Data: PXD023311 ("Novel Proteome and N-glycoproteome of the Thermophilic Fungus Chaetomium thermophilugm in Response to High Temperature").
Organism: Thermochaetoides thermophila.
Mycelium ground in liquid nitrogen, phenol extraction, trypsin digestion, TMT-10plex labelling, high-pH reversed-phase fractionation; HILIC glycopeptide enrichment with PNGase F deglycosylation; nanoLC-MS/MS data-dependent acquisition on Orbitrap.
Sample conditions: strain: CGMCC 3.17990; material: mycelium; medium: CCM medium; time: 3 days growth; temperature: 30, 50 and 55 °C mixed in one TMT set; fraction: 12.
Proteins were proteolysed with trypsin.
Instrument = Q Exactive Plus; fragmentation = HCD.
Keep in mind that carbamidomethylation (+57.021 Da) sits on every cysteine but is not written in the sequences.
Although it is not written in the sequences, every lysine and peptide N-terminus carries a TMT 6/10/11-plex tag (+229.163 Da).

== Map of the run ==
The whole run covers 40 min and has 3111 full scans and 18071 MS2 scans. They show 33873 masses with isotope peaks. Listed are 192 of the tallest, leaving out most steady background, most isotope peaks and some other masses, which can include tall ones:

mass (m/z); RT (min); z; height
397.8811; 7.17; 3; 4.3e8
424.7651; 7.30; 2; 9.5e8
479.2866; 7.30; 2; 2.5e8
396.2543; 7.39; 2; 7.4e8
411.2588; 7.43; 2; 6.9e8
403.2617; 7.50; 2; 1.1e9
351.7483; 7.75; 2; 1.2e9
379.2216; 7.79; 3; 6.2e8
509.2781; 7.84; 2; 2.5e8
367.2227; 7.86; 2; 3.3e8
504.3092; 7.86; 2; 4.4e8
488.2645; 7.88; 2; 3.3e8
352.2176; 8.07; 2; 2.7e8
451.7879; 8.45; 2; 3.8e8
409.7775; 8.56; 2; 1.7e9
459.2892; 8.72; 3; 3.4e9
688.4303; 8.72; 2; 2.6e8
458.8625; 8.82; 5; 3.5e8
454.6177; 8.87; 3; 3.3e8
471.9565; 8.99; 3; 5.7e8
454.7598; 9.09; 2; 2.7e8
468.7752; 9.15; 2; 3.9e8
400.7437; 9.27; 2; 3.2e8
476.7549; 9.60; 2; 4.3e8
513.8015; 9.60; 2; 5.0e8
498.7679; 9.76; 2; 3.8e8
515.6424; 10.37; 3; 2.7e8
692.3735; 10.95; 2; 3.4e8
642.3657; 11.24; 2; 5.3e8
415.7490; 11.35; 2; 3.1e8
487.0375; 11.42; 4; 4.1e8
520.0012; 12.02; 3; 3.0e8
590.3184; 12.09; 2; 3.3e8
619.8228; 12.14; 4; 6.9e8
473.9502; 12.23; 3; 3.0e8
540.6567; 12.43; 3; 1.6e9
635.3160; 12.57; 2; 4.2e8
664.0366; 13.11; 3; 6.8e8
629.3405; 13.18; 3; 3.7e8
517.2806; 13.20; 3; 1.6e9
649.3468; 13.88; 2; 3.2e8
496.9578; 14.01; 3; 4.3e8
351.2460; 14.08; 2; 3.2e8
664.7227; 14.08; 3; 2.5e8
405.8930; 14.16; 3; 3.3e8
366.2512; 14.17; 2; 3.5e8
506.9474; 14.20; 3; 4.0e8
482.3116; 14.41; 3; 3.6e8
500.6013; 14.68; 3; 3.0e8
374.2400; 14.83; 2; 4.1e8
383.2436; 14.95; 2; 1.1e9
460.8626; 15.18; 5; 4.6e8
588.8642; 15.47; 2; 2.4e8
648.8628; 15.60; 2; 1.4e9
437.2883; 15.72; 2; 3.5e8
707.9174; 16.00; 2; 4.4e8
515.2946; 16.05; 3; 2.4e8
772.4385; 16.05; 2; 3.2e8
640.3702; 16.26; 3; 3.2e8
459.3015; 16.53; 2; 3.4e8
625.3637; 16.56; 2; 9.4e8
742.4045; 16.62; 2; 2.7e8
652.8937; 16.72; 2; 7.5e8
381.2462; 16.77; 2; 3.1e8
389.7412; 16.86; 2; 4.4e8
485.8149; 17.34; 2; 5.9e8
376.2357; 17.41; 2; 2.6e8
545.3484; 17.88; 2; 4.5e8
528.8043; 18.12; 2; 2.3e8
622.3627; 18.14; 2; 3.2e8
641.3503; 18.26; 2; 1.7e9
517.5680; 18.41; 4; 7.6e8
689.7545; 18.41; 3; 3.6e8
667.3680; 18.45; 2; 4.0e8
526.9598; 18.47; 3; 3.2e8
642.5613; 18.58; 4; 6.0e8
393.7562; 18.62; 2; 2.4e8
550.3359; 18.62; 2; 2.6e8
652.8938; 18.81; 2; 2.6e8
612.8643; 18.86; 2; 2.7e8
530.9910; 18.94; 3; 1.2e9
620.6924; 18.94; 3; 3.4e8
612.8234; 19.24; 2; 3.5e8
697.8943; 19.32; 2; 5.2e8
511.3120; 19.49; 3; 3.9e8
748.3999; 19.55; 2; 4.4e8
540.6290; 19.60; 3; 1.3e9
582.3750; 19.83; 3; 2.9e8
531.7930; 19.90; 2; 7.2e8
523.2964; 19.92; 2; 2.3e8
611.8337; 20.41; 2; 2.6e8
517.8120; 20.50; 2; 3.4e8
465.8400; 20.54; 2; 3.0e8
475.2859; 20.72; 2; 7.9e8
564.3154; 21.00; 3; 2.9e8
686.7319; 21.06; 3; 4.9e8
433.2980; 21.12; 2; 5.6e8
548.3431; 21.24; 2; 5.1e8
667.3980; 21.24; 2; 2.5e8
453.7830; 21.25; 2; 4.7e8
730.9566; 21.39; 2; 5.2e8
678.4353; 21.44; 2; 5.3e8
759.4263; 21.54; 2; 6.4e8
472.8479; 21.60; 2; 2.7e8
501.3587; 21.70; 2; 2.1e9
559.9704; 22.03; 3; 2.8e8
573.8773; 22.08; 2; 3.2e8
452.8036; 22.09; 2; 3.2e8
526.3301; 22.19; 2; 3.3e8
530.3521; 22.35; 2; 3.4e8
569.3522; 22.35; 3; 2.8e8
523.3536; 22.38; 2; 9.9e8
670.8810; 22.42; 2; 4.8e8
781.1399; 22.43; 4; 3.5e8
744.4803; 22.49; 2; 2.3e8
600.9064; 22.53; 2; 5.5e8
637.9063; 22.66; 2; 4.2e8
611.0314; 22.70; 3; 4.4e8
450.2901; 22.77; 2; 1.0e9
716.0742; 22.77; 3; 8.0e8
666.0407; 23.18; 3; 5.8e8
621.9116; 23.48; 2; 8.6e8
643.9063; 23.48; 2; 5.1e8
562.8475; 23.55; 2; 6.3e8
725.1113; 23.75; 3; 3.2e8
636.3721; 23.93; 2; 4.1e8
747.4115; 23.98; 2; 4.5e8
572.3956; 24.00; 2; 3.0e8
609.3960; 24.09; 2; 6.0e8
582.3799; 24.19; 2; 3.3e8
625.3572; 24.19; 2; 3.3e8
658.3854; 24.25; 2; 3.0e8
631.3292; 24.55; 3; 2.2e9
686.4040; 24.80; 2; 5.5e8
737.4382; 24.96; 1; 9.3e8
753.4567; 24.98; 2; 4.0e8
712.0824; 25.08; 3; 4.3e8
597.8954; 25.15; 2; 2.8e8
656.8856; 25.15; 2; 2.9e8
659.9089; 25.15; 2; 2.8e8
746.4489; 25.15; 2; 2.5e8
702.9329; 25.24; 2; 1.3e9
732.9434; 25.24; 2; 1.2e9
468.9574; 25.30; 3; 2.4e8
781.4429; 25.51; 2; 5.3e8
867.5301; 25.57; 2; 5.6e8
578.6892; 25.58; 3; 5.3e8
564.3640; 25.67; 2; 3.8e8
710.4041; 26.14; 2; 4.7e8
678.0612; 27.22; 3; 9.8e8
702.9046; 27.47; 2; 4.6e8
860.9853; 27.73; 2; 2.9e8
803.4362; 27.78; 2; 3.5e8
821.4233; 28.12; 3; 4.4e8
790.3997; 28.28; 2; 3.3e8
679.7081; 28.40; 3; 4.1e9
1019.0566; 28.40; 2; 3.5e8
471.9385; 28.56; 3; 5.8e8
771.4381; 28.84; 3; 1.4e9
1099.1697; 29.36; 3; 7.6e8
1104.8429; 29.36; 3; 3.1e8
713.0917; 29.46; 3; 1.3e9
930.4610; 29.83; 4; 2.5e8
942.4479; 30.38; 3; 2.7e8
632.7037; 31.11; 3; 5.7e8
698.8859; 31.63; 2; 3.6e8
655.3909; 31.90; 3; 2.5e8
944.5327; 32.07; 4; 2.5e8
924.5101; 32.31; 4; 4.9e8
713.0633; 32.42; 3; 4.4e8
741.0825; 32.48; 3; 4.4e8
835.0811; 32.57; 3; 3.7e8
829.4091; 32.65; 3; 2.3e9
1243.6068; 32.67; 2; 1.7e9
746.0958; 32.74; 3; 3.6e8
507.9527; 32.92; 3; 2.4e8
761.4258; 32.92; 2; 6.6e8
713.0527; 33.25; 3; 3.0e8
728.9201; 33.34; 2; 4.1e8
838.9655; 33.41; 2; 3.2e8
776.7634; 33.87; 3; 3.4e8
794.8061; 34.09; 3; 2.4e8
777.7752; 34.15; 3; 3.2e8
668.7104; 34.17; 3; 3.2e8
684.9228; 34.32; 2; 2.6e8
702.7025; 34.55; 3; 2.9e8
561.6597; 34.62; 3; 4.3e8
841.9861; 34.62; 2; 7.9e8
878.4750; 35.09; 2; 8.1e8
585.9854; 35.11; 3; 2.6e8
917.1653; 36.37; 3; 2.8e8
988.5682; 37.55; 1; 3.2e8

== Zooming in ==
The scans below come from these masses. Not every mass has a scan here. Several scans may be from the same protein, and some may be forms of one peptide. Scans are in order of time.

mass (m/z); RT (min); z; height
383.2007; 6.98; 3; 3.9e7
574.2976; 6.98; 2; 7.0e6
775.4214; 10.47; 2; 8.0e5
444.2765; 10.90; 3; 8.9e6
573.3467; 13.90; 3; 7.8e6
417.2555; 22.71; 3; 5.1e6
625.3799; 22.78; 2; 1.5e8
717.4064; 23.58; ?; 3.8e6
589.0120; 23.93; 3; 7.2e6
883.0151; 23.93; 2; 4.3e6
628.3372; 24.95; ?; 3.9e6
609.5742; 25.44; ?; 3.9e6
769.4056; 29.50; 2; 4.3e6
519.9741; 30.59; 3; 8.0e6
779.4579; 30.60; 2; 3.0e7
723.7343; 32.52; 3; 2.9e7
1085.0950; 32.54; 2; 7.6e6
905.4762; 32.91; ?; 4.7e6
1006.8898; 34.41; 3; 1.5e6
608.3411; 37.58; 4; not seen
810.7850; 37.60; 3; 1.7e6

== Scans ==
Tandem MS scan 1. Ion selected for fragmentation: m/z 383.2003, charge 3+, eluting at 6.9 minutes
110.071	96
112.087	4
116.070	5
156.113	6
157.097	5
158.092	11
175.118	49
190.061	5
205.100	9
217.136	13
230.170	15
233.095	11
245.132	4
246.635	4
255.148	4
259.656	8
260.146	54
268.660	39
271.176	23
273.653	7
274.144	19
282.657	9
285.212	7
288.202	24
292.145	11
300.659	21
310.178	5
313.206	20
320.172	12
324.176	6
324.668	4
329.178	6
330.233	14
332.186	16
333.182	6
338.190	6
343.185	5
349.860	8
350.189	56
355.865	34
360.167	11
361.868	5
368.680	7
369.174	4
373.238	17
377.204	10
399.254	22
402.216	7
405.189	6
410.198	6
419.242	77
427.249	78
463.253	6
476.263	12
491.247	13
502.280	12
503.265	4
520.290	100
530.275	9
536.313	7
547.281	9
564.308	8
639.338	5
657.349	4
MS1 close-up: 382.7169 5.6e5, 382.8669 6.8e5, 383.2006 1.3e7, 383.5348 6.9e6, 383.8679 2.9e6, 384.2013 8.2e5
Ranked matches: {"M[Oxidation]NHTMIR": "99%"}
Protein: Lactoylglutathione lyase (CTHT_0043200, G0SAR3, Chaetomium thermophilum)
Fragment ions:
110.071	96	immonium H
112.087	4	immonium R-17
116.070	5	n/a
156.113	6	n/a
157.097	5	n/a
158.092	11	y1-17
175.118	49	y1
190.061	5	n/a
205.100	9	int. TM-28
217.136	13	int. MI-28
230.170	15	intact tag
233.095	11	int. TM
245.132	4	int. MI
246.635	4	n/a
255.148	4	n/a
259.656	8	n/a
260.146	54	n/a
268.660	39	n/a
271.176	23	y2-17
273.653	7	n/a
274.144	19	n/a
282.657	9	n/a
285.212	7	n/a
288.202	24	y2
292.145	11	n/a
300.659	21	n/a
310.178	5	n/a
313.206	20	n/a
320.172	12	y5-18^2
324.176	6	n/a
324.668	4	n/a
329.178	6	y5^2
330.233	14	n/a
332.186	16	n/a
333.182	6	n/a
338.190	6	n/a
343.185	5	n/a
349.860	8	n/a
350.189	56	n/a
355.865	34	n/a
360.167	11	n/a
361.868	5	precursor-64^3
368.680	7	n/a
369.174	4	n/a
373.238	17	n/a
377.204	10	b1
399.254	22	n/a
402.216	7	y3-17
405.189	6	n/a
410.198	6	n/a
419.242	77	y3
427.249	78	b2-64
463.253	6	a2
476.263	12	n/a
491.247	13	b2
502.280	12	y4-18
503.265	4	y4-17
520.290	100	y4
530.275	9	n/a
536.313	7	n/a
547.281	9	n/a
564.308	8	b3-64
639.338	5	y5-18
657.349	4	y5

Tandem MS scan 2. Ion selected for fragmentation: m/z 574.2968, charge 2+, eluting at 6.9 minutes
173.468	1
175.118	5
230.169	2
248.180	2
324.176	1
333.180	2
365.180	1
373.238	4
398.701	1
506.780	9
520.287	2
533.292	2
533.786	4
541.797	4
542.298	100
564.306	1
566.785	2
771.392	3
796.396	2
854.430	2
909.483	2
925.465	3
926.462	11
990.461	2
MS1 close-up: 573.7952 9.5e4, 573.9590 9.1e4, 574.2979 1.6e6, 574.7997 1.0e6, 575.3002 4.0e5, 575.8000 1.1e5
Ranked matches: {"M[Oxidation]NHTMIR": "90%"}
Protein: Lactoylglutathione lyase (CTHT_0043200, G0SAR3, Chaetomium thermophilum)
Fragment ions:
173.468	1	n/a
175.118	5	y1
230.169	2	intact tag
248.180	2	n/a
324.176	1	n/a
333.180	2	n/a
365.180	1	b4^2
373.238	4	n/a
398.701	1	n/a
506.780	9	n/a
520.287	2	y4
533.292	2	n/a
533.786	4	n/a
541.797	4	n/a
542.298	100	precursor-64^2
564.306	1	b3-64
566.785	2	n/a
771.392	3	y6
796.396	2	b5-64
854.430	2	n/a
909.483	2	b6-64
925.465	3	n/a
926.462	11	n/a
990.461	2	n/a

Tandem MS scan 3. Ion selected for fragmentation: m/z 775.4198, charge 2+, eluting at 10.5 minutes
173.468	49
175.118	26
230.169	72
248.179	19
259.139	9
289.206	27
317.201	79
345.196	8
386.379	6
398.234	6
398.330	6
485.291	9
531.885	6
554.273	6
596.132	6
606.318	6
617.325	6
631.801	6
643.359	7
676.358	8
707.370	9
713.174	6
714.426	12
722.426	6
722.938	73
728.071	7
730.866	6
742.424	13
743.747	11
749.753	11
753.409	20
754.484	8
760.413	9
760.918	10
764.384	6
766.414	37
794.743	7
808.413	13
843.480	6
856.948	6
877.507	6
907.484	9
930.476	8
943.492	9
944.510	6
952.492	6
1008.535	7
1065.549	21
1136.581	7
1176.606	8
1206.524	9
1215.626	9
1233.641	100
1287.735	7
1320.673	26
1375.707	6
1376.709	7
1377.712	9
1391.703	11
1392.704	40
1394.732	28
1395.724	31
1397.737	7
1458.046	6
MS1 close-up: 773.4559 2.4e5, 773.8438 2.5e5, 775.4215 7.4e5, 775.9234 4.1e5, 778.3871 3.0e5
Ranked matches: {"SPAGTVTTSSGVTR": "99%"}
Protein: Diadenosine and diphosphoinositol polyphosphate phosphohydrolase-like protein (CTHT_0005720, G0RY78, Chaetomium thermophilum)
Fragment ions:
173.468	49	n/a
175.118	26	y1
230.169	72	intact tag
248.179	19	n/a
259.139	9	y2-17
289.206	27	a1
317.201	79	b1
345.196	8	n/a
386.379	6	n/a
398.234	6	n/a
398.330	6	n/a
485.291	9	b3
531.885	6	n/a
554.273	6	n/a
596.132	6	n/a
606.318	6	y6
617.325	6	y13^2
631.801	6	n/a
643.359	7	b5
676.358	8	n/a
707.370	9	y7
713.174	6	n/a
714.426	12	n/a
722.426	6	n/a
722.938	73	n/a
728.071	7	n/a
730.866	6	n/a
742.424	13	b6
743.747	11	n/a
749.753	11	n/a
753.409	20	n/a
754.484	8	n/a
760.413	9	n/a
760.918	10	n/a
764.384	6	n/a
766.414	37	precursor-18^2
794.743	7	n/a
808.413	13	y8
843.480	6	b7
856.948	6	n/a
877.507	6	n/a
907.484	9	y9
930.476	8	n/a
943.492	9	n/a
944.510	6	b8
952.492	6	n/a
1008.535	7	y10
1065.549	21	y11
1136.581	7	y12
1176.606	8	n/a
1206.524	9	n/a
1215.626	9	y13-18
1233.641	100	y13
1287.735	7	n/a
1320.673	26	n/a
1375.707	6	b13
1376.709	7	b13 iso1
1377.712	9	b13 iso2
1391.703	11	n/a
1392.704	40	n/a
1394.732	28	n/a
1395.724	31	n/a
1397.737	7	n/a
1458.046	6	n/a

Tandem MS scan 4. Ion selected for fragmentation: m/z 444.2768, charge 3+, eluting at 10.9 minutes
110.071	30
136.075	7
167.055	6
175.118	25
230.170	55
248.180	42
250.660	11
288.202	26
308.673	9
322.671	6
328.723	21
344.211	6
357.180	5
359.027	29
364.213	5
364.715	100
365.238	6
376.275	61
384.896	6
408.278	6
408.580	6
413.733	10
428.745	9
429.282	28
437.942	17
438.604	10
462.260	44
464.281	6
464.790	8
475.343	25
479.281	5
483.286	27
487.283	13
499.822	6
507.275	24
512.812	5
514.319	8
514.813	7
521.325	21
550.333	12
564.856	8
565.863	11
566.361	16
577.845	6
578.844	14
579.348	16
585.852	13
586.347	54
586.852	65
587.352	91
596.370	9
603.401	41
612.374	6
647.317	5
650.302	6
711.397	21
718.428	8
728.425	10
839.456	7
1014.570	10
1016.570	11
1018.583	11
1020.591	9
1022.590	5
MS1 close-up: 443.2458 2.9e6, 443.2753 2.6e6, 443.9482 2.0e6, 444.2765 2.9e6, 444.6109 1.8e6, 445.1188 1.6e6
Ranked matches: {"NRLDQVK": "99%"}
Protein: Eukaryotic translation initiation factor 5B (CTHT_0029840, G0S8G9, Chaetomium thermophilum)
Fragment ions:
110.071	30	n/a
136.075	7	n/a
167.055	6	n/a
175.118	25	n/a
230.170	55	intact tag
248.180	42	n/a
250.660	11	b2^2
288.202	26	n/a
308.673	9	n/a
322.671	6	n/a
328.723	21	n/a
344.211	6	b1
357.180	5	n/a
359.027	29	n/a
364.213	5	n/a
364.715	100	b4^2
365.238	6	n/a
376.275	61	y1
384.896	6	n/a
408.278	6	n/a
408.580	6	n/a
413.733	10	n/a
428.745	9	b5^2
429.282	28	n/a
437.942	17	n/a
438.604	10	precursor-17^3
462.260	44	n/a
464.281	6	n/a
464.790	8	n/a
475.343	25	y2
479.281	5	n/a
483.286	27	b2-17
487.283	13	n/a
499.822	6	n/a
507.275	24	n/a
512.812	5	n/a
514.319	8	n/a
514.813	7	n/a
521.325	21	n/a
550.333	12	n/a
564.856	8	n/a
565.863	11	n/a
566.361	16	n/a
577.845	6	n/a
578.844	14	n/a
579.348	16	n/a
585.852	13	n/a
586.347	54	n/a
586.852	65	n/a
587.352	91	n/a
596.370	9	b3-17
603.401	41	y3
612.374	6	n/a
647.317	5	n/a
650.302	6	n/a
711.397	21	b4-17
718.428	8	y4
728.425	10	b4
839.456	7	b5-17
1014.570	10	n/a
1016.570	11	n/a
1018.583	11	n/a
1020.591	9	n/a
1022.590	5	n/a

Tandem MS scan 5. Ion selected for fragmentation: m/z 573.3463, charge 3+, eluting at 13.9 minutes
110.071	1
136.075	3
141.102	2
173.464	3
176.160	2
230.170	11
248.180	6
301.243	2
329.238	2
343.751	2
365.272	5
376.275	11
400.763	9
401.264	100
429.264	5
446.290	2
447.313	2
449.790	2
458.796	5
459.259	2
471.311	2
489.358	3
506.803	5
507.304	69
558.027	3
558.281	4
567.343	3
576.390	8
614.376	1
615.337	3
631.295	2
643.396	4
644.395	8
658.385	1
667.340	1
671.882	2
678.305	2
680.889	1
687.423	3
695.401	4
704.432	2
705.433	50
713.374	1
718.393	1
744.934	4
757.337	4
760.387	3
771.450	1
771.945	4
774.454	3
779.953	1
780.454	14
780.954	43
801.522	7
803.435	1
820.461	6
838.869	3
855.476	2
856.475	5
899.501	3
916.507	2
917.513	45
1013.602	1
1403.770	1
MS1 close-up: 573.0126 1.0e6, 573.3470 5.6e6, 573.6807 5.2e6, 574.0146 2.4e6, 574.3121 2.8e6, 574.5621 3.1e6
Ranked matches: {"VKDPN[Deamidated]ESIK": "99%"}
Protein: Lactoylglutathione lyase (CTHT_0043200, G0SAR3, Chaetomium thermophilum)
Fragment ions:
110.071	1	n/a
136.075	3	n/a
141.102	2	n/a
173.464	3	n/a
176.160	2	n/a
230.170	11	intact tag
248.180	6	n/a
301.243	2	a1
329.238	2	b1
343.751	2	b2^2
365.272	5	n/a
376.275	11	y1
400.763	9	n/a
401.264	100	b3^2
429.264	5	n/a
446.290	2	n/a
447.313	2	n/a
449.790	2	b4^2
458.796	5	n/a
459.259	2	y6^2
471.311	2	n/a
489.358	3	y2
506.803	5	n/a
507.304	69	b5^2
558.027	3	n/a
558.281	4	n/a
567.343	3	precursor-18^3
576.390	8	y3
614.376	1	n/a
615.337	3	b7^2
631.295	2	n/a
643.396	4	n/a
644.395	8	n/a
658.385	1	n/a
667.340	1	n/a
671.882	2	b8^2
678.305	2	n/a
680.889	1	n/a
687.423	3	y4-18
695.401	4	y8^2
704.432	2	n/a
705.433	50	y4
713.374	1	n/a
718.393	1	n/a
744.934	4	n/a
757.337	4	n/a
760.387	3	n/a
771.450	1	n/a
771.945	4	n/a
774.454	3	n/a
779.953	1	n/a
780.454	14	n/a
780.954	43	n/a
801.522	7	b3
803.435	1	y5-17
820.461	6	y5
838.869	3	n/a
855.476	2	n/a
856.475	5	n/a
899.501	3	y6-18
916.507	2	n/a
917.513	45	y6
1013.602	1	b5
1403.770	1	n/a

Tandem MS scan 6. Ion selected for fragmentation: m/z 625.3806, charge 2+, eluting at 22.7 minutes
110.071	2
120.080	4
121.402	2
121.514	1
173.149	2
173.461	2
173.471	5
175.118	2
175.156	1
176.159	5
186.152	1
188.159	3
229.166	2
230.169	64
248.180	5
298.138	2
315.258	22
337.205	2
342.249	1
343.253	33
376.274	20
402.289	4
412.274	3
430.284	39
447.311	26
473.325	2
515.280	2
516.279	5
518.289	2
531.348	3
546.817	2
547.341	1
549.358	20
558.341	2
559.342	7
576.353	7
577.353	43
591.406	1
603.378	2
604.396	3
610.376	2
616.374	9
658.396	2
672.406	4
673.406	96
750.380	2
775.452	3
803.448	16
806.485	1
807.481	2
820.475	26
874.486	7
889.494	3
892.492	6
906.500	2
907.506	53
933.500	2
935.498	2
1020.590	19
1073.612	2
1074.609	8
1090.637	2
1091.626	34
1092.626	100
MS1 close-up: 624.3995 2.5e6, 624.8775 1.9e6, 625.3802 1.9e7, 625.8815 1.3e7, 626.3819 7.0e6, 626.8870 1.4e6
Ranked matches: {"LSFPEAK": "99%"}
Protein: Lactoylglutathione lyase (CTHT_0043200, G0SAR3, Chaetomium thermophilum)
Fragment ions:
110.071	2	n/a
120.080	4	immonium F
121.402	2	n/a
121.514	1	n/a
173.149	2	n/a
173.461	2	n/a
173.471	5	n/a
175.118	2	n/a
175.156	1	n/a
176.159	5	n/a
186.152	1	n/a
188.159	3	n/a
229.166	2	n/a
230.169	64	intact tag
248.180	5	n/a
298.138	2	int. PEA
315.258	22	a1
337.205	2	y4^2
342.249	1	n/a
343.253	33	b1
376.274	20	y1
402.289	4	a2
412.274	3	b2-18
430.284	39	b2
447.311	26	y2
473.325	2	n/a
515.280	2	n/a
516.279	5	n/a
518.289	2	n/a
531.348	3	n/a
546.817	2	n/a
547.341	1	n/a
549.358	20	a3
558.341	2	y3-18
559.342	7	b3-18
576.353	7	y3
577.353	43	b3
591.406	1	n/a
603.378	2	n/a
604.396	3	n/a
610.376	2	n/a
616.374	9	precursor-18^2
658.396	2	n/a
672.406	4	n/a
673.406	96	y4
750.380	2	n/a
775.452	3	a5
803.448	16	b5
806.485	1	n/a
807.481	2	n/a
820.475	26	y5
874.486	7	b6
889.494	3	y6-18
892.492	6	n/a
906.500	2	n/a
907.506	53	y6
933.500	2	n/a
935.498	2	n/a
1020.590	19	n/a
1073.612	2	n/a
1074.609	8	n/a
1090.637	2	n/a
1091.626	34	n/a
1092.626	100	n/a

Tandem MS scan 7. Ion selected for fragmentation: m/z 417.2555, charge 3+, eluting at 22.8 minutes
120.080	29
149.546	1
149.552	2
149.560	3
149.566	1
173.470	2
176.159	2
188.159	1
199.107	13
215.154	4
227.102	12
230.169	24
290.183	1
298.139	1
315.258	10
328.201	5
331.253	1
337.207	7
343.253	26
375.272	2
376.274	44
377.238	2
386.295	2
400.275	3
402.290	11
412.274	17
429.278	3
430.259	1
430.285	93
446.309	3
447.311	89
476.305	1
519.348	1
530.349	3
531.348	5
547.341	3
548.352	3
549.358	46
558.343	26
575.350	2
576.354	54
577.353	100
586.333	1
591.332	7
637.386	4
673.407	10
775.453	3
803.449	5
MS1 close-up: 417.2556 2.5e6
The same neutral mass as scan 6, in a different charge state and at about the same time. The peaks in common include scan 6's b2, b3, b5, y1, y2, y3, y4 and y4^2.
Ranked matches: {"LSFPEAK": "99%"}
Protein: Lactoylglutathione lyase (CTHT_0043200, G0SAR3, Chaetomium thermophilum)
Fragment ions:
120.080	29	immonium F
149.546	1	n/a
149.552	2	n/a
149.560	3	n/a
149.566	1	n/a
173.470	2	n/a
176.159	2	n/a
188.159	1	n/a
199.107	13	int. PE-28
215.154	4	n/a
227.102	12	int. PE
230.169	24	intact tag
290.183	1	n/a
298.139	1	int. PEA
315.258	10	a1
328.201	5	y4-18^2
331.253	1	n/a
337.207	7	y4^2
343.253	26	b1
375.272	2	n/a
376.274	44	y1
377.238	2	n/a
386.295	2	n/a
400.275	3	n/a
402.290	11	a2
412.274	17	b2-18
429.278	3	n/a
430.259	1	n/a
430.285	93	b2
446.309	3	n/a
447.311	89	y2
476.305	1	n/a
519.348	1	n/a
530.349	3	n/a
531.348	5	n/a
547.341	3	n/a
548.352	3	n/a
549.358	46	a3
558.343	26	y3-18
575.350	2	n/a
576.354	54	y3
577.353	100	b3
586.333	1	n/a
591.332	7	n/a
637.386	4	n/a
673.407	10	y4
775.453	3	a5
803.449	5	b5

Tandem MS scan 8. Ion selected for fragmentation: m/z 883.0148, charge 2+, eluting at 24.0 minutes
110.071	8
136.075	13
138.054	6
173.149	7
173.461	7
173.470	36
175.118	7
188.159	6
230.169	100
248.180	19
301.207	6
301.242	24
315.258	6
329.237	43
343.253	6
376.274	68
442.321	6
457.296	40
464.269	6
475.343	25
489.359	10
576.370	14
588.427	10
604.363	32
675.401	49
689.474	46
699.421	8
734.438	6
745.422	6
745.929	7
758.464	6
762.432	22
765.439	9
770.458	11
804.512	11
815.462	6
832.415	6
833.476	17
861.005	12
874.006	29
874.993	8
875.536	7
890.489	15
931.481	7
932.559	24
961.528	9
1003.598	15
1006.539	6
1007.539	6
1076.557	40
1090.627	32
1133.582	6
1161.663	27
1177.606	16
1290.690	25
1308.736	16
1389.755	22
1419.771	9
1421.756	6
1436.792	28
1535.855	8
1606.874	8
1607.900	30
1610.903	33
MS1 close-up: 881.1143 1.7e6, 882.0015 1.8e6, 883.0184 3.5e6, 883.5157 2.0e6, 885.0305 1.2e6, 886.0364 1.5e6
Ranked matches: {"VQFASAGADTLVK": "99%"}
Protein: U3 small nucleolar RNA-associated protein 13 C-terminal domain-containing protein (CTHT_0065530, G0SG95, Chaetomium thermophilum)
Fragment ions:
110.071	8	n/a
136.075	13	n/a
138.054	6	n/a
173.149	7	n/a
173.461	7	n/a
173.470	36	n/a
175.118	7	n/a
188.159	6	n/a
230.169	100	intact tag
248.180	19	n/a
301.207	6	n/a
301.242	24	a1
315.258	6	n/a
329.237	43	b1
343.253	6	n/a
376.274	68	y1
442.321	6	n/a
457.296	40	b2
464.269	6	n/a
475.343	25	y2
489.359	10	n/a
576.370	14	a3
588.427	10	y3
604.363	32	b3
675.401	49	b4
689.474	46	y4
699.421	8	n/a
734.438	6	a5
745.422	6	n/a
745.929	7	n/a
758.464	6	n/a
762.432	22	b5
765.439	9	n/a
770.458	11	n/a
804.512	11	n/a
815.462	6	b6-18
832.415	6	n/a
833.476	17	b6
861.005	12	n/a
874.006	29	precursor-18^2
874.993	8	n/a
875.536	7	y6
890.489	15	b7
931.481	7	n/a
932.559	24	y7
961.528	9	b8
1003.598	15	y8
1006.539	6	n/a
1007.539	6	n/a
1076.557	40	b9
1090.627	32	y9
1133.582	6	n/a
1161.663	27	y10
1177.606	16	b10
1290.690	25	b11
1308.736	16	y11
1389.755	22	b12
1419.771	9	y12-17
1421.756	6	n/a
1436.792	28	y12
1535.855	8	n/a
1606.874	8	n/a
1607.900	30	n/a
1610.903	33	n/a

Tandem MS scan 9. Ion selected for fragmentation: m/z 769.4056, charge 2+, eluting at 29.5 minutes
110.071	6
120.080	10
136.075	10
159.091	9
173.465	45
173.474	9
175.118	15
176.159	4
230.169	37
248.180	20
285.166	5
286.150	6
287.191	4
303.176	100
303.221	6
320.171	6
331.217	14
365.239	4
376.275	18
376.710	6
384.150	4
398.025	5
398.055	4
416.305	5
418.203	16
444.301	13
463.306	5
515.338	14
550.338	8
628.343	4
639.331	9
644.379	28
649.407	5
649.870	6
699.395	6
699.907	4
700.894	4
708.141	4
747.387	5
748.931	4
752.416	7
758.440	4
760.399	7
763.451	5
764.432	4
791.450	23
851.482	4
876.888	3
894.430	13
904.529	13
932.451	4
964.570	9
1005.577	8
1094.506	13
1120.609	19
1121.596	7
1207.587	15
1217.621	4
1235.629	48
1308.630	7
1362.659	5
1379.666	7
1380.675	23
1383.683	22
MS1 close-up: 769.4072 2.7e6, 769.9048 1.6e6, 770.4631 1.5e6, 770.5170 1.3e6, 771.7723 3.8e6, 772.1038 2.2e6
Ranked matches: {"TLAEFLTDDQR": "99%"}
Protein: Vacuolar protein-sorting-associated protein 36 (CTHT_0036750, G0S7L4, Chaetomium thermophilum)
Fragment ions:
110.071	6	n/a
120.080	10	immonium F
136.075	10	n/a
159.091	9	n/a
173.465	45	n/a
173.474	9	n/a
175.118	15	y1
176.159	4	n/a
230.169	37	intact tag
248.180	20	n/a
285.166	5	y2-18
286.150	6	y2-17
287.191	4	n/a
303.176	100	y2
303.221	6	a1
320.171	6	n/a
331.217	14	b1
365.239	4	n/a
376.275	18	n/a
376.710	6	n/a
384.150	4	n/a
398.025	5	n/a
398.055	4	n/a
416.305	5	a2
418.203	16	y3
444.301	13	b2
463.306	5	n/a
515.338	14	b3
550.338	8	n/a
628.343	4	n/a
639.331	9	n/a
644.379	28	b4
649.407	5	n/a
649.870	6	n/a
699.395	6	n/a
699.907	4	n/a
700.894	4	n/a
708.141	4	n/a
747.387	5	n/a
748.931	4	n/a
752.416	7	n/a
758.440	4	n/a
760.399	7	precursor-18^2
763.451	5	a5
764.432	4	n/a
791.450	23	b5
851.482	4	n/a
876.888	3	n/a
894.430	13	y7
904.529	13	b6
932.451	4	n/a
964.570	9	n/a
1005.577	8	b7
1094.506	13	y9
1120.609	19	b8
1121.596	7	n/a
1207.587	15	y10
1217.621	4	b9-18
1235.629	48	b9
1308.630	7	n/a
1362.659	5	n/a
1379.666	7	n/a
1380.675	23	n/a
1383.683	22	n/a

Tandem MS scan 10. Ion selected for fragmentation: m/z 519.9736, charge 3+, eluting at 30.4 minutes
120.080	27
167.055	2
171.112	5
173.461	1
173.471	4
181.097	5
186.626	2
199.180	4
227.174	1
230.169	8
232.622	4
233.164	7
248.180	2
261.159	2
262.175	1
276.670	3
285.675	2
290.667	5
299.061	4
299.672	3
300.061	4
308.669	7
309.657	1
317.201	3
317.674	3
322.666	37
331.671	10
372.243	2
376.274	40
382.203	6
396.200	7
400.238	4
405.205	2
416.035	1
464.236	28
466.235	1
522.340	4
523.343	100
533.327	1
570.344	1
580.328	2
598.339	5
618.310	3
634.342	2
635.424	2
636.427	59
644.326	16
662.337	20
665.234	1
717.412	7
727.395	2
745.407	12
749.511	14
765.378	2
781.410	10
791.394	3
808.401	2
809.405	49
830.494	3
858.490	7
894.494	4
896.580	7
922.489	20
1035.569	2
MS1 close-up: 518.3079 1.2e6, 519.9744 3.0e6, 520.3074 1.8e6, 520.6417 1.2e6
Ranked matches: {"SM[Oxidation]PTFIIFK": "99%"}
Protein: Thioredoxin (CTHT_0037020, G0S7P1, Chaetomium thermophilum)
Fragment ions:
120.080	27	immonium F
167.055	2	n/a
171.112	5	n/a
173.461	1	n/a
173.471	4	n/a
181.097	5	n/a
186.626	2	n/a
199.180	4	int. II-28
227.174	1	int. II
230.169	8	intact tag
232.622	4	n/a
233.164	7	int. FI-28
248.180	2	n/a
261.159	2	int. FI
262.175	1	y2^2
276.670	3	n/a
285.675	2	n/a
290.667	5	n/a
299.061	4	n/a
299.672	3	n/a
300.061	4	n/a
308.669	7	n/a
309.657	1	n/a
317.201	3	b1
317.674	3	n/a
322.666	37	n/a
331.671	10	n/a
372.243	2	n/a
376.274	40	y1
382.203	6	n/a
396.200	7	n/a
400.238	4	b2-64
405.205	2	n/a
416.035	1	n/a
464.236	28	b2
466.235	1	n/a
522.340	4	n/a
523.343	100	y2
533.327	1	n/a
570.344	1	n/a
580.328	2	n/a
598.339	5	b4-64
618.310	3	n/a
634.342	2	a4
635.424	2	n/a
636.427	59	y3
644.326	16	b4-18
662.337	20	b4
665.234	1	n/a
717.412	7	n/a
727.395	2	n/a
745.407	12	b5-64
749.511	14	y4
765.378	2	n/a
781.410	10	a5
791.394	3	b5-18
808.401	2	n/a
809.405	49	b5
830.494	3	n/a
858.490	7	b6-64
894.494	4	a6
896.580	7	y5
922.489	20	b6
1035.569	2	b7

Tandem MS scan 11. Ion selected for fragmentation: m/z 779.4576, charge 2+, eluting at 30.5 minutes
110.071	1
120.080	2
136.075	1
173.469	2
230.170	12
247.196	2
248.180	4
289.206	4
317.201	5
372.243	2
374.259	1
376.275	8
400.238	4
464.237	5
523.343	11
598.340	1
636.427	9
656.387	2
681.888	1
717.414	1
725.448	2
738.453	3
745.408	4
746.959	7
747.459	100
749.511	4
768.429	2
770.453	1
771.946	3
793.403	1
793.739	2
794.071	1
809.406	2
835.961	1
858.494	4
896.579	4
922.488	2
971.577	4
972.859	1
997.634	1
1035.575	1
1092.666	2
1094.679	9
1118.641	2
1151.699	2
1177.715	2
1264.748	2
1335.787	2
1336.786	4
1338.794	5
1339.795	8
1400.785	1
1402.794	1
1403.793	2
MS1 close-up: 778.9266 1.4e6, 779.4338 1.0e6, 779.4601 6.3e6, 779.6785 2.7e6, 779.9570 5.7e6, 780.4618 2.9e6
The same neutral mass as scan 10, in a different charge state and at about the same time. Recurring here: that scan's b5, b6, b7, y1, y2, y3, y4 and y5.
Ranked matches: {"SM[Oxidation]PTFIIFK": "99%"}
Protein: Thioredoxin (CTHT_0037020, G0S7P1, Chaetomium thermophilum)
Fragment ions:
110.071	1	n/a
120.080	2	immonium F
136.075	1	n/a
173.469	2	n/a
230.170	12	intact tag
247.196	2	n/a
248.180	4	n/a
289.206	4	a1
317.201	5	b1
372.243	2	n/a
374.259	1	n/a
376.275	8	y1
400.238	4	b2-64
464.237	5	b2
523.343	11	y2
598.340	1	b4-64
636.427	9	y3
656.387	2	n/a
681.888	1	n/a
717.414	1	n/a
725.448	2	n/a
738.453	3	n/a
745.408	4	b5-64
746.959	7	n/a
747.459	100	precursor-64^2
749.511	4	y4
768.429	2	n/a
770.453	1	precursor-18^2
771.946	3	n/a
793.403	1	n/a
793.739	2	n/a
794.071	1	n/a
809.406	2	b5
835.961	1	n/a
858.494	4	b6-64
896.579	4	y5
922.488	2	b6
971.577	4	b7-64
972.859	1	n/a
997.634	1	y6
1035.575	1	b7
1092.666	2	n/a
1094.679	9	y7
1118.641	2	b8-64
1151.699	2	n/a
1177.715	2	y8-64
1264.748	2	n/a
1335.787	2	n/a
1336.786	4	n/a
1338.794	5	n/a
1339.795	8	n/a
1400.785	1	n/a
1402.794	1	n/a
1403.793	2	n/a

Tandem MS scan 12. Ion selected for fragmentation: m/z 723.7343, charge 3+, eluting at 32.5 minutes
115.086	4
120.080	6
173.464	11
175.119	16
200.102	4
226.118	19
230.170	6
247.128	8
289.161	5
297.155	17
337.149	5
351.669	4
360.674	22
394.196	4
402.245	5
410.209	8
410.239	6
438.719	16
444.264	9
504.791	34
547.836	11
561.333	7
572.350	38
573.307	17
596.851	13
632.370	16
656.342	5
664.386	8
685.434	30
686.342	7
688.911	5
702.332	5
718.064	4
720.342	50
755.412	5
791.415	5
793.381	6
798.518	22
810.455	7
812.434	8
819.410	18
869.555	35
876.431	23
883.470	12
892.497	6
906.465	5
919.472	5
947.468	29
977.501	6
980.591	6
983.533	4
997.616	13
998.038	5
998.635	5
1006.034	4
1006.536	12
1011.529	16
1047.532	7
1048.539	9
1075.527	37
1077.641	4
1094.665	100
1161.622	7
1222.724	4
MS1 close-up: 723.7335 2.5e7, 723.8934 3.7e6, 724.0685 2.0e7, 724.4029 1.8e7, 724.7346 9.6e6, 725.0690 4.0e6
Ranked matches: {"VDEM[Oxidation]VGAQPQALLGLLNR": "99%"}
Protein: Thioredoxin (CTHT_0037020, G0S7P1, Chaetomium thermophilum)
Fragment ions:
115.086	4	n/a
120.080	6	n/a
173.464	11	n/a
175.119	16	y1
200.102	4	int. AQ
226.118	19	int. QP
230.170	6	intact tag
247.128	8	n/a
289.161	5	y2
297.155	17	int. AQP
337.149	5	n/a
351.669	4	n/a
360.674	22	n/a
394.196	4	n/a
402.245	5	y3
410.209	8	n/a
410.239	6	int. PQAL
438.719	16	n/a
444.264	9	b2
504.791	34	n/a
547.836	11	y10^2
561.333	7	n/a
572.350	38	y5
573.307	17	b3
596.851	13	n/a
632.370	16	n/a
656.342	5	b4-64
664.386	8	n/a
685.434	30	y6
686.342	7	n/a
688.911	5	n/a
702.332	5	b4-18
718.064	4	precursor-17^3
720.342	50	b4
755.412	5	b5-64
791.415	5	a5
793.381	6	n/a
798.518	22	y7
810.455	7	n/a
812.434	8	b6-64
819.410	18	b5
869.555	35	y8
876.431	23	b6
883.470	12	b7-64
892.497	6	n/a
906.465	5	n/a
919.472	5	a7
947.468	29	b7
977.501	6	n/a
980.591	6	y9-17
983.533	4	n/a
997.616	13	y9
998.038	5	n/a
998.635	5	n/a
1006.034	4	n/a
1006.536	12	n/a
1011.529	16	b8-64
1047.532	7	a8
1048.539	9	a8 iso1
1075.527	37	b8
1077.641	4	y10-17
1094.665	100	y10
1161.622	7	n/a
1222.724	4	y11

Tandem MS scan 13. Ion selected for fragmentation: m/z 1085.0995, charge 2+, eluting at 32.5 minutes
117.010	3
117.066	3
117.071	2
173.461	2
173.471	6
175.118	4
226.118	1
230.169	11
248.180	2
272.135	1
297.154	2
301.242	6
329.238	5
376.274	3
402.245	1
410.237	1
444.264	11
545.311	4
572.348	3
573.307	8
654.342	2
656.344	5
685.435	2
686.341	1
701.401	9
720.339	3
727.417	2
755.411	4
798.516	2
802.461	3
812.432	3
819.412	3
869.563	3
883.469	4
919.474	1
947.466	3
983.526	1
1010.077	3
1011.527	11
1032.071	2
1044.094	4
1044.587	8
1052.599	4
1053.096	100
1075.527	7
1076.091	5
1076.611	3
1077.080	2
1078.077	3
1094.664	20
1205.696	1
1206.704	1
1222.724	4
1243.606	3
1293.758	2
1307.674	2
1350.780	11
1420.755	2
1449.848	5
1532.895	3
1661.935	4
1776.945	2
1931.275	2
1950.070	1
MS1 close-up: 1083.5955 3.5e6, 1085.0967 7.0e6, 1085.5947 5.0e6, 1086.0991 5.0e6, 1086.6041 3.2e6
Same neutral mass as scan 12, at another charge and at about the same time. The peaks in common include scan 12's b8, y1, y3, y5, y6, y7, y10 and y11.
Ranked matches: {"VDEM[Oxidation]VGAQPQALLGLLNR": "99%"}
Protein: Thioredoxin (CTHT_0037020, G0S7P1, Chaetomium thermophilum)
Fragment ions:
117.010	3	n/a
117.066	3	n/a
117.071	2	n/a
173.461	2	n/a
173.471	6	n/a
175.118	4	y1
226.118	1	n/a
230.169	11	intact tag
248.180	2	n/a
272.135	1	y2-17
297.154	2	int. AQP
301.242	6	a1
329.238	5	b1
376.274	3	n/a
402.245	1	y3
410.237	1	int. PQAL
444.264	11	b2
545.311	4	a3
572.348	3	y5
573.307	8	b3
654.342	2	n/a
656.344	5	b4-64
685.435	2	y6
686.341	1	n/a
701.401	9	n/a
720.339	3	b4
727.417	2	n/a
755.411	4	b5-64
798.516	2	y7
802.461	3	n/a
812.432	3	b6-64
819.412	3	b5
869.563	3	n/a
883.469	4	b7-64
919.474	1	a7
947.466	3	b7
983.526	1	n/a
1010.077	3	n/a
1011.527	11	b8-64
1032.071	2	n/a
1044.094	4	n/a
1044.587	8	n/a
1052.599	4	n/a
1053.096	100	precursor-64^2
1075.527	7	b8
1076.091	5	precursor-18^2
1076.611	3	n/a
1077.080	2	n/a
1078.077	3	n/a
1094.664	20	y10
1205.696	1	y11-17
1206.704	1	y11-17 iso1
1222.724	4	y11
1243.606	3	n/a
1293.758	2	y12
1307.674	2	b11-64
1350.780	11	y13
1420.755	2	b12-64
1449.848	5	y14
1532.895	3	y15-64
1661.935	4	y16-64
1776.945	2	y17-64
1931.275	2	n/a
1950.070	1	n/a

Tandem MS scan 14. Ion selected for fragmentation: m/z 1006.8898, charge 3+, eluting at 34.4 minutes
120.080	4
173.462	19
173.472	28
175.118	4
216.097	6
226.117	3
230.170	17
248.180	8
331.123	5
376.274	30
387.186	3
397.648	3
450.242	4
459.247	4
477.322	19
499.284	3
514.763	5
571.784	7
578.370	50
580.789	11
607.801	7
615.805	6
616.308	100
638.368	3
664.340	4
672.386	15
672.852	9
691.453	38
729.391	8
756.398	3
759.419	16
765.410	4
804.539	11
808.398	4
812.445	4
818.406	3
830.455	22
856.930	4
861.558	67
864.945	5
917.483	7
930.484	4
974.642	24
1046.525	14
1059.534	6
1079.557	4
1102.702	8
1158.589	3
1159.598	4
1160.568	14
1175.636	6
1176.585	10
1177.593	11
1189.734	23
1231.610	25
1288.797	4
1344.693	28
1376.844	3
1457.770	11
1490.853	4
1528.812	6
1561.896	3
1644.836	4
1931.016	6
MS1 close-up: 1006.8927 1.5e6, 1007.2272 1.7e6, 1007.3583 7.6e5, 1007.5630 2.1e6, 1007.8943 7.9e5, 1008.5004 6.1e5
Ranked matches: {"GASGGLSASENALLADSVSQLGLITTK": "99%"}
Protein: Vacuolar protein-sorting-associated protein 36 (CTHT_0036750, G0S7L4, Chaetomium thermophilum)
Fragment ions:
120.080	4	n/a
173.462	19	n/a
173.472	28	n/a
175.118	4	n/a
216.097	6	int. SQ
226.117	3	n/a
230.170	17	intact tag
248.180	8	n/a
331.123	5	int. SEN
376.274	30	y1
387.186	3	int. LADS
397.648	3	n/a
450.242	4	n/a
459.247	4	n/a
477.322	19	y2
499.284	3	n/a
514.763	5	n/a
571.784	7	n/a
578.370	50	y3
580.789	11	n/a
607.801	7	n/a
615.805	6	n/a
616.308	100	n/a
638.368	3	n/a
664.340	4	n/a
672.386	15	b6
672.852	9	n/a
691.453	38	y4
729.391	8	n/a
756.398	3	n/a
759.419	16	b7
765.410	4	n/a
804.539	11	y5
808.398	4	n/a
812.445	4	b8-18
818.406	3	n/a
830.455	22	b8
856.930	4	n/a
861.558	67	y6
864.945	5	n/a
917.483	7	b9
930.484	4	n/a
974.642	24	y7
1046.525	14	b10
1059.534	6	n/a
1079.557	4	n/a
1102.702	8	y8
1158.589	3	n/a
1159.598	4	n/a
1160.568	14	b11
1175.636	6	n/a
1176.585	10	n/a
1177.593	11	n/a
1189.734	23	y9
1231.610	25	b12
1288.797	4	y10
1344.693	28	b13
1376.844	3	n/a
1457.770	11	b14
1490.853	4	y12
1528.812	6	b15
1561.896	3	y13
1644.836	4	n/a
1931.016	6	n/a

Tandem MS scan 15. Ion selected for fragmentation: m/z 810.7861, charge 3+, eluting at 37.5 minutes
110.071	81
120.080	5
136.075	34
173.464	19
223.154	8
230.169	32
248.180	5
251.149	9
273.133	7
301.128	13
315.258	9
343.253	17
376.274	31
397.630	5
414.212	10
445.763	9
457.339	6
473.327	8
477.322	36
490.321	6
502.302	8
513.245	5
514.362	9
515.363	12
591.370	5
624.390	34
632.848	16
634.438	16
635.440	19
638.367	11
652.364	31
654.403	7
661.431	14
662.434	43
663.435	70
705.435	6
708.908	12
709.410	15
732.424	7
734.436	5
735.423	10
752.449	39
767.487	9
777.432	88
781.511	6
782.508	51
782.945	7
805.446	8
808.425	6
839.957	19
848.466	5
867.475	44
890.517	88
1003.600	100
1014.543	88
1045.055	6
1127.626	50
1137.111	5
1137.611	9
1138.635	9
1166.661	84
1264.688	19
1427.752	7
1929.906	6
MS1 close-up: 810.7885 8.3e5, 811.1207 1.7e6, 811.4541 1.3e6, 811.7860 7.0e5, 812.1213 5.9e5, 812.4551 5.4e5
Ranked matches: {"IFTADIIYHLFDQFTK": "99%"}
Protein: Eukaryotic translation initiation factor 5B (CTHT_0029840, G0S8G9, Chaetomium thermophilum)
Fragment ions:
110.071	81	immonium H
120.080	5	immonium F
136.075	34	immonium Y
173.464	19	n/a
223.154	8	int. HL-28
230.169	32	intact tag
248.180	5	n/a
251.149	9	int. HL
273.133	7	int. YH-28
301.128	13	int. YH
315.258	9	a1
343.253	17	b1
376.274	31	y1
397.630	5	n/a
414.212	10	int. IYH
445.763	9	n/a
457.339	6	n/a
473.327	8	n/a
477.322	36	y2
490.321	6	b2
502.302	8	n/a
513.245	5	int. HLFD
514.362	9	n/a
515.363	12	n/a
591.370	5	b3
624.390	34	y3
632.848	16	y8^2
634.438	16	n/a
635.440	19	n/a
638.367	11	n/a
652.364	31	b9^2
654.403	7	n/a
661.431	14	n/a
662.434	43	n/a
663.435	70	n/a
705.435	6	n/a
708.908	12	b10^2
709.410	15	b10^2 iso1
732.424	7	n/a
734.436	5	y4-18
735.423	10	y4-17
752.449	39	y4
767.487	9	n/a
777.432	88	b5
781.511	6	n/a
782.508	51	n/a
782.945	7	n/a
805.446	8	n/a
808.425	6	n/a
839.957	19	b12^2
848.466	5	n/a
867.475	44	y5
890.517	88	b6
1003.600	100	b7
1014.543	88	y6
1045.055	6	n/a
1127.626	50	y7
1137.111	5	n/a
1137.611	9	n/a
1138.635	9	n/a
1166.661	84	b8
1264.688	19	y8
1427.752	7	y9
1929.906	6	n/a

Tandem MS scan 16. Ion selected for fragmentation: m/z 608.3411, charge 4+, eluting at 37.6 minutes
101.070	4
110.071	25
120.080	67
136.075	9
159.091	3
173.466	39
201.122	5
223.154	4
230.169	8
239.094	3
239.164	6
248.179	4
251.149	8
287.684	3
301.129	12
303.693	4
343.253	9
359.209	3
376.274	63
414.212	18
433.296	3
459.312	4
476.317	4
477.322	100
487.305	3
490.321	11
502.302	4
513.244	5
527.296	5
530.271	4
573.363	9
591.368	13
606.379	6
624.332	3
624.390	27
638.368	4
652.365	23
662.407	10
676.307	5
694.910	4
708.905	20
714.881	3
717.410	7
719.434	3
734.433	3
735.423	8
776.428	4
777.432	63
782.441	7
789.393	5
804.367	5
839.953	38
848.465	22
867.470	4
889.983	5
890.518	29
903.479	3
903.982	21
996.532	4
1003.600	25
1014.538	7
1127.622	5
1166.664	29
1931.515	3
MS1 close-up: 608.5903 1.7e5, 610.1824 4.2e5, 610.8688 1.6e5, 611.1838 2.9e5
The same neutral mass as scan 15, at another charge and at about the same time. Shared peaks include that scan's b10^2, b12^2, y1, y2, y3, y5, y6 and y7.
Ranked matches: {"IFTADIIYHLFDQFTK": "99%"}
Protein: Eukaryotic translation initiation factor 5B (CTHT_0029840, G0S8G9, Chaetomium thermophilum)
Fragment ions:
101.070	4	immonium Q
110.071	25	immonium H
120.080	67	immonium F
136.075	9	immonium Y
159.091	3	n/a
173.466	39	n/a
201.122	5	n/a
223.154	4	int. HL-28
230.169	8	intact tag
239.094	3	n/a
239.164	6	y2^2
248.179	4	n/a
251.149	8	int. HL
287.684	3	n/a
301.129	12	int. YH
303.693	4	y3-18^2
343.253	9	b1
359.209	3	n/a
376.274	63	y1
414.212	18	int. IYH
433.296	3	n/a
459.312	4	y2-18
476.317	4	n/a
477.322	100	y2
487.305	3	n/a
490.321	11	b2
502.302	4	n/a
513.244	5	int. HLFD
527.296	5	int. IIYH
530.271	4	n/a
573.363	9	b3-18
591.368	13	b3
606.379	6	y3-18
624.332	3	y8-17^2
624.390	27	y3
638.368	4	n/a
652.365	23	b9^2
662.407	10	b4
676.307	5	n/a
694.910	4	n/a
708.905	20	b10^2
714.881	3	n/a
717.410	7	n/a
719.434	3	n/a
734.433	3	y4-18
735.423	8	y4-17
776.428	4	n/a
777.432	63	b5
782.441	7	b11^2
789.393	5	n/a
804.367	5	n/a
839.953	38	b12^2
848.465	22	n/a
867.470	4	y5
889.983	5	n/a
890.518	29	b6
903.479	3	n/a
903.982	21	b13^2
996.532	4	y6-18
1003.600	25	b7
1014.538	7	y6
1127.622	5	y7
1166.664	29	b8
1931.515	3	n/a

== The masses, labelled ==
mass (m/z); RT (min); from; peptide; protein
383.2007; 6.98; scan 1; M[Oxidation]NHTMIR; Lactoylglutathione lyase (G0SAR3)
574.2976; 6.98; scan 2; M[Oxidation]NHTMIR; Lactoylglutathione lyase (G0SAR3)
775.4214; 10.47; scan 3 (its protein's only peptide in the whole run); SPAGTVTTSSGVTR; Diadenosine and diphosphoinositol polyphosphate phosphohydrolase-like protein (G0RY78) (rests on one peptide)
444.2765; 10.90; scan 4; NRLDQVK; CTHT_0029840
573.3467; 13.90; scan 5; VKDPN[Deamidated]ESIK; Lactoylglutathione lyase (G0SAR3)
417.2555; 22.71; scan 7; LSFPEAK; Lactoylglutathione lyase (G0SAR3)
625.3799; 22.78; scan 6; LSFPEAK; Lactoylglutathione lyase (G0SAR3)
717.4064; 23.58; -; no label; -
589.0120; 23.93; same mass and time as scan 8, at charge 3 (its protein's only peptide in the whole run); VQFASAGADTLVK; U3 small nucleolar RNA-associated protein 13 C-terminal domain-containing protein (G0SG95) (rests on one peptide)
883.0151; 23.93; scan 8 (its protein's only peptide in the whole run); VQFASAGADTLVK; U3 small nucleolar RNA-associated protein 13 C-terminal domain-containing protein (G0SG95) (rests on one peptide)
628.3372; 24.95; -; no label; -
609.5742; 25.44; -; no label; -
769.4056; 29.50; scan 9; TLAEFLTDDQR; Vacuolar protein-sorting-associated protein 36 (G0S7L4)
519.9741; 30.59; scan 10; SM[Oxidation]PTFIIFK; Thioredoxin (G0S7P1)
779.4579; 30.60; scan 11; SM[Oxidation]PTFIIFK; Thioredoxin (G0S7P1)
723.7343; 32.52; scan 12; VDEM[Oxidation]VGAQPQALLGLLNR; Thioredoxin (G0S7P1)
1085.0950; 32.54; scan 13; VDEM[Oxidation]VGAQPQALLGLLNR; Thioredoxin (G0S7P1)
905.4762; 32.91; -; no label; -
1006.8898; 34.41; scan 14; GASGGLSASENALLADSVSQLGLITTK; Vacuolar protein-sorting-associated protein 36 (G0S7L4)
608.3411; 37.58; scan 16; IFTADIIYHLFDQFTK; CTHT_0029840
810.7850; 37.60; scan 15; IFTADIIYHLFDQFTK; CTHT_0029840

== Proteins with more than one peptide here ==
- Scans 1, 2, 5, 6 and 7: 3 peptides of Lactoylglutathione lyase (CTHT_0043200, G0SAR3, Chaetomium thermophilum). These scans cover residues 19-27, 40-46 and 171-177 of its 325 residues.
- Scans 4, 15 and 16: 2 peptides of Eukaryotic translation initiation factor 5B (CTHT_0029840, G0S8G9, Chaetomium thermophilum). These scans cover residues 681-687 and 948-963 of its 1116 residues.
- Scans 9 and 14: 2 peptides of Vacuolar protein-sorting-associated protein 36 (CTHT_0036750, G0S7L4, Chaetomium thermophilum). These scans cover residues 294-320 and 340-350 of its 525 residues.
- Scans 10, 11, 12 and 13: 2 peptides of Thioredoxin (CTHT_0037020, G0S7P1, Chaetomium thermophilum). These scans cover residues 75-83 and 88-105 of its 109 residues.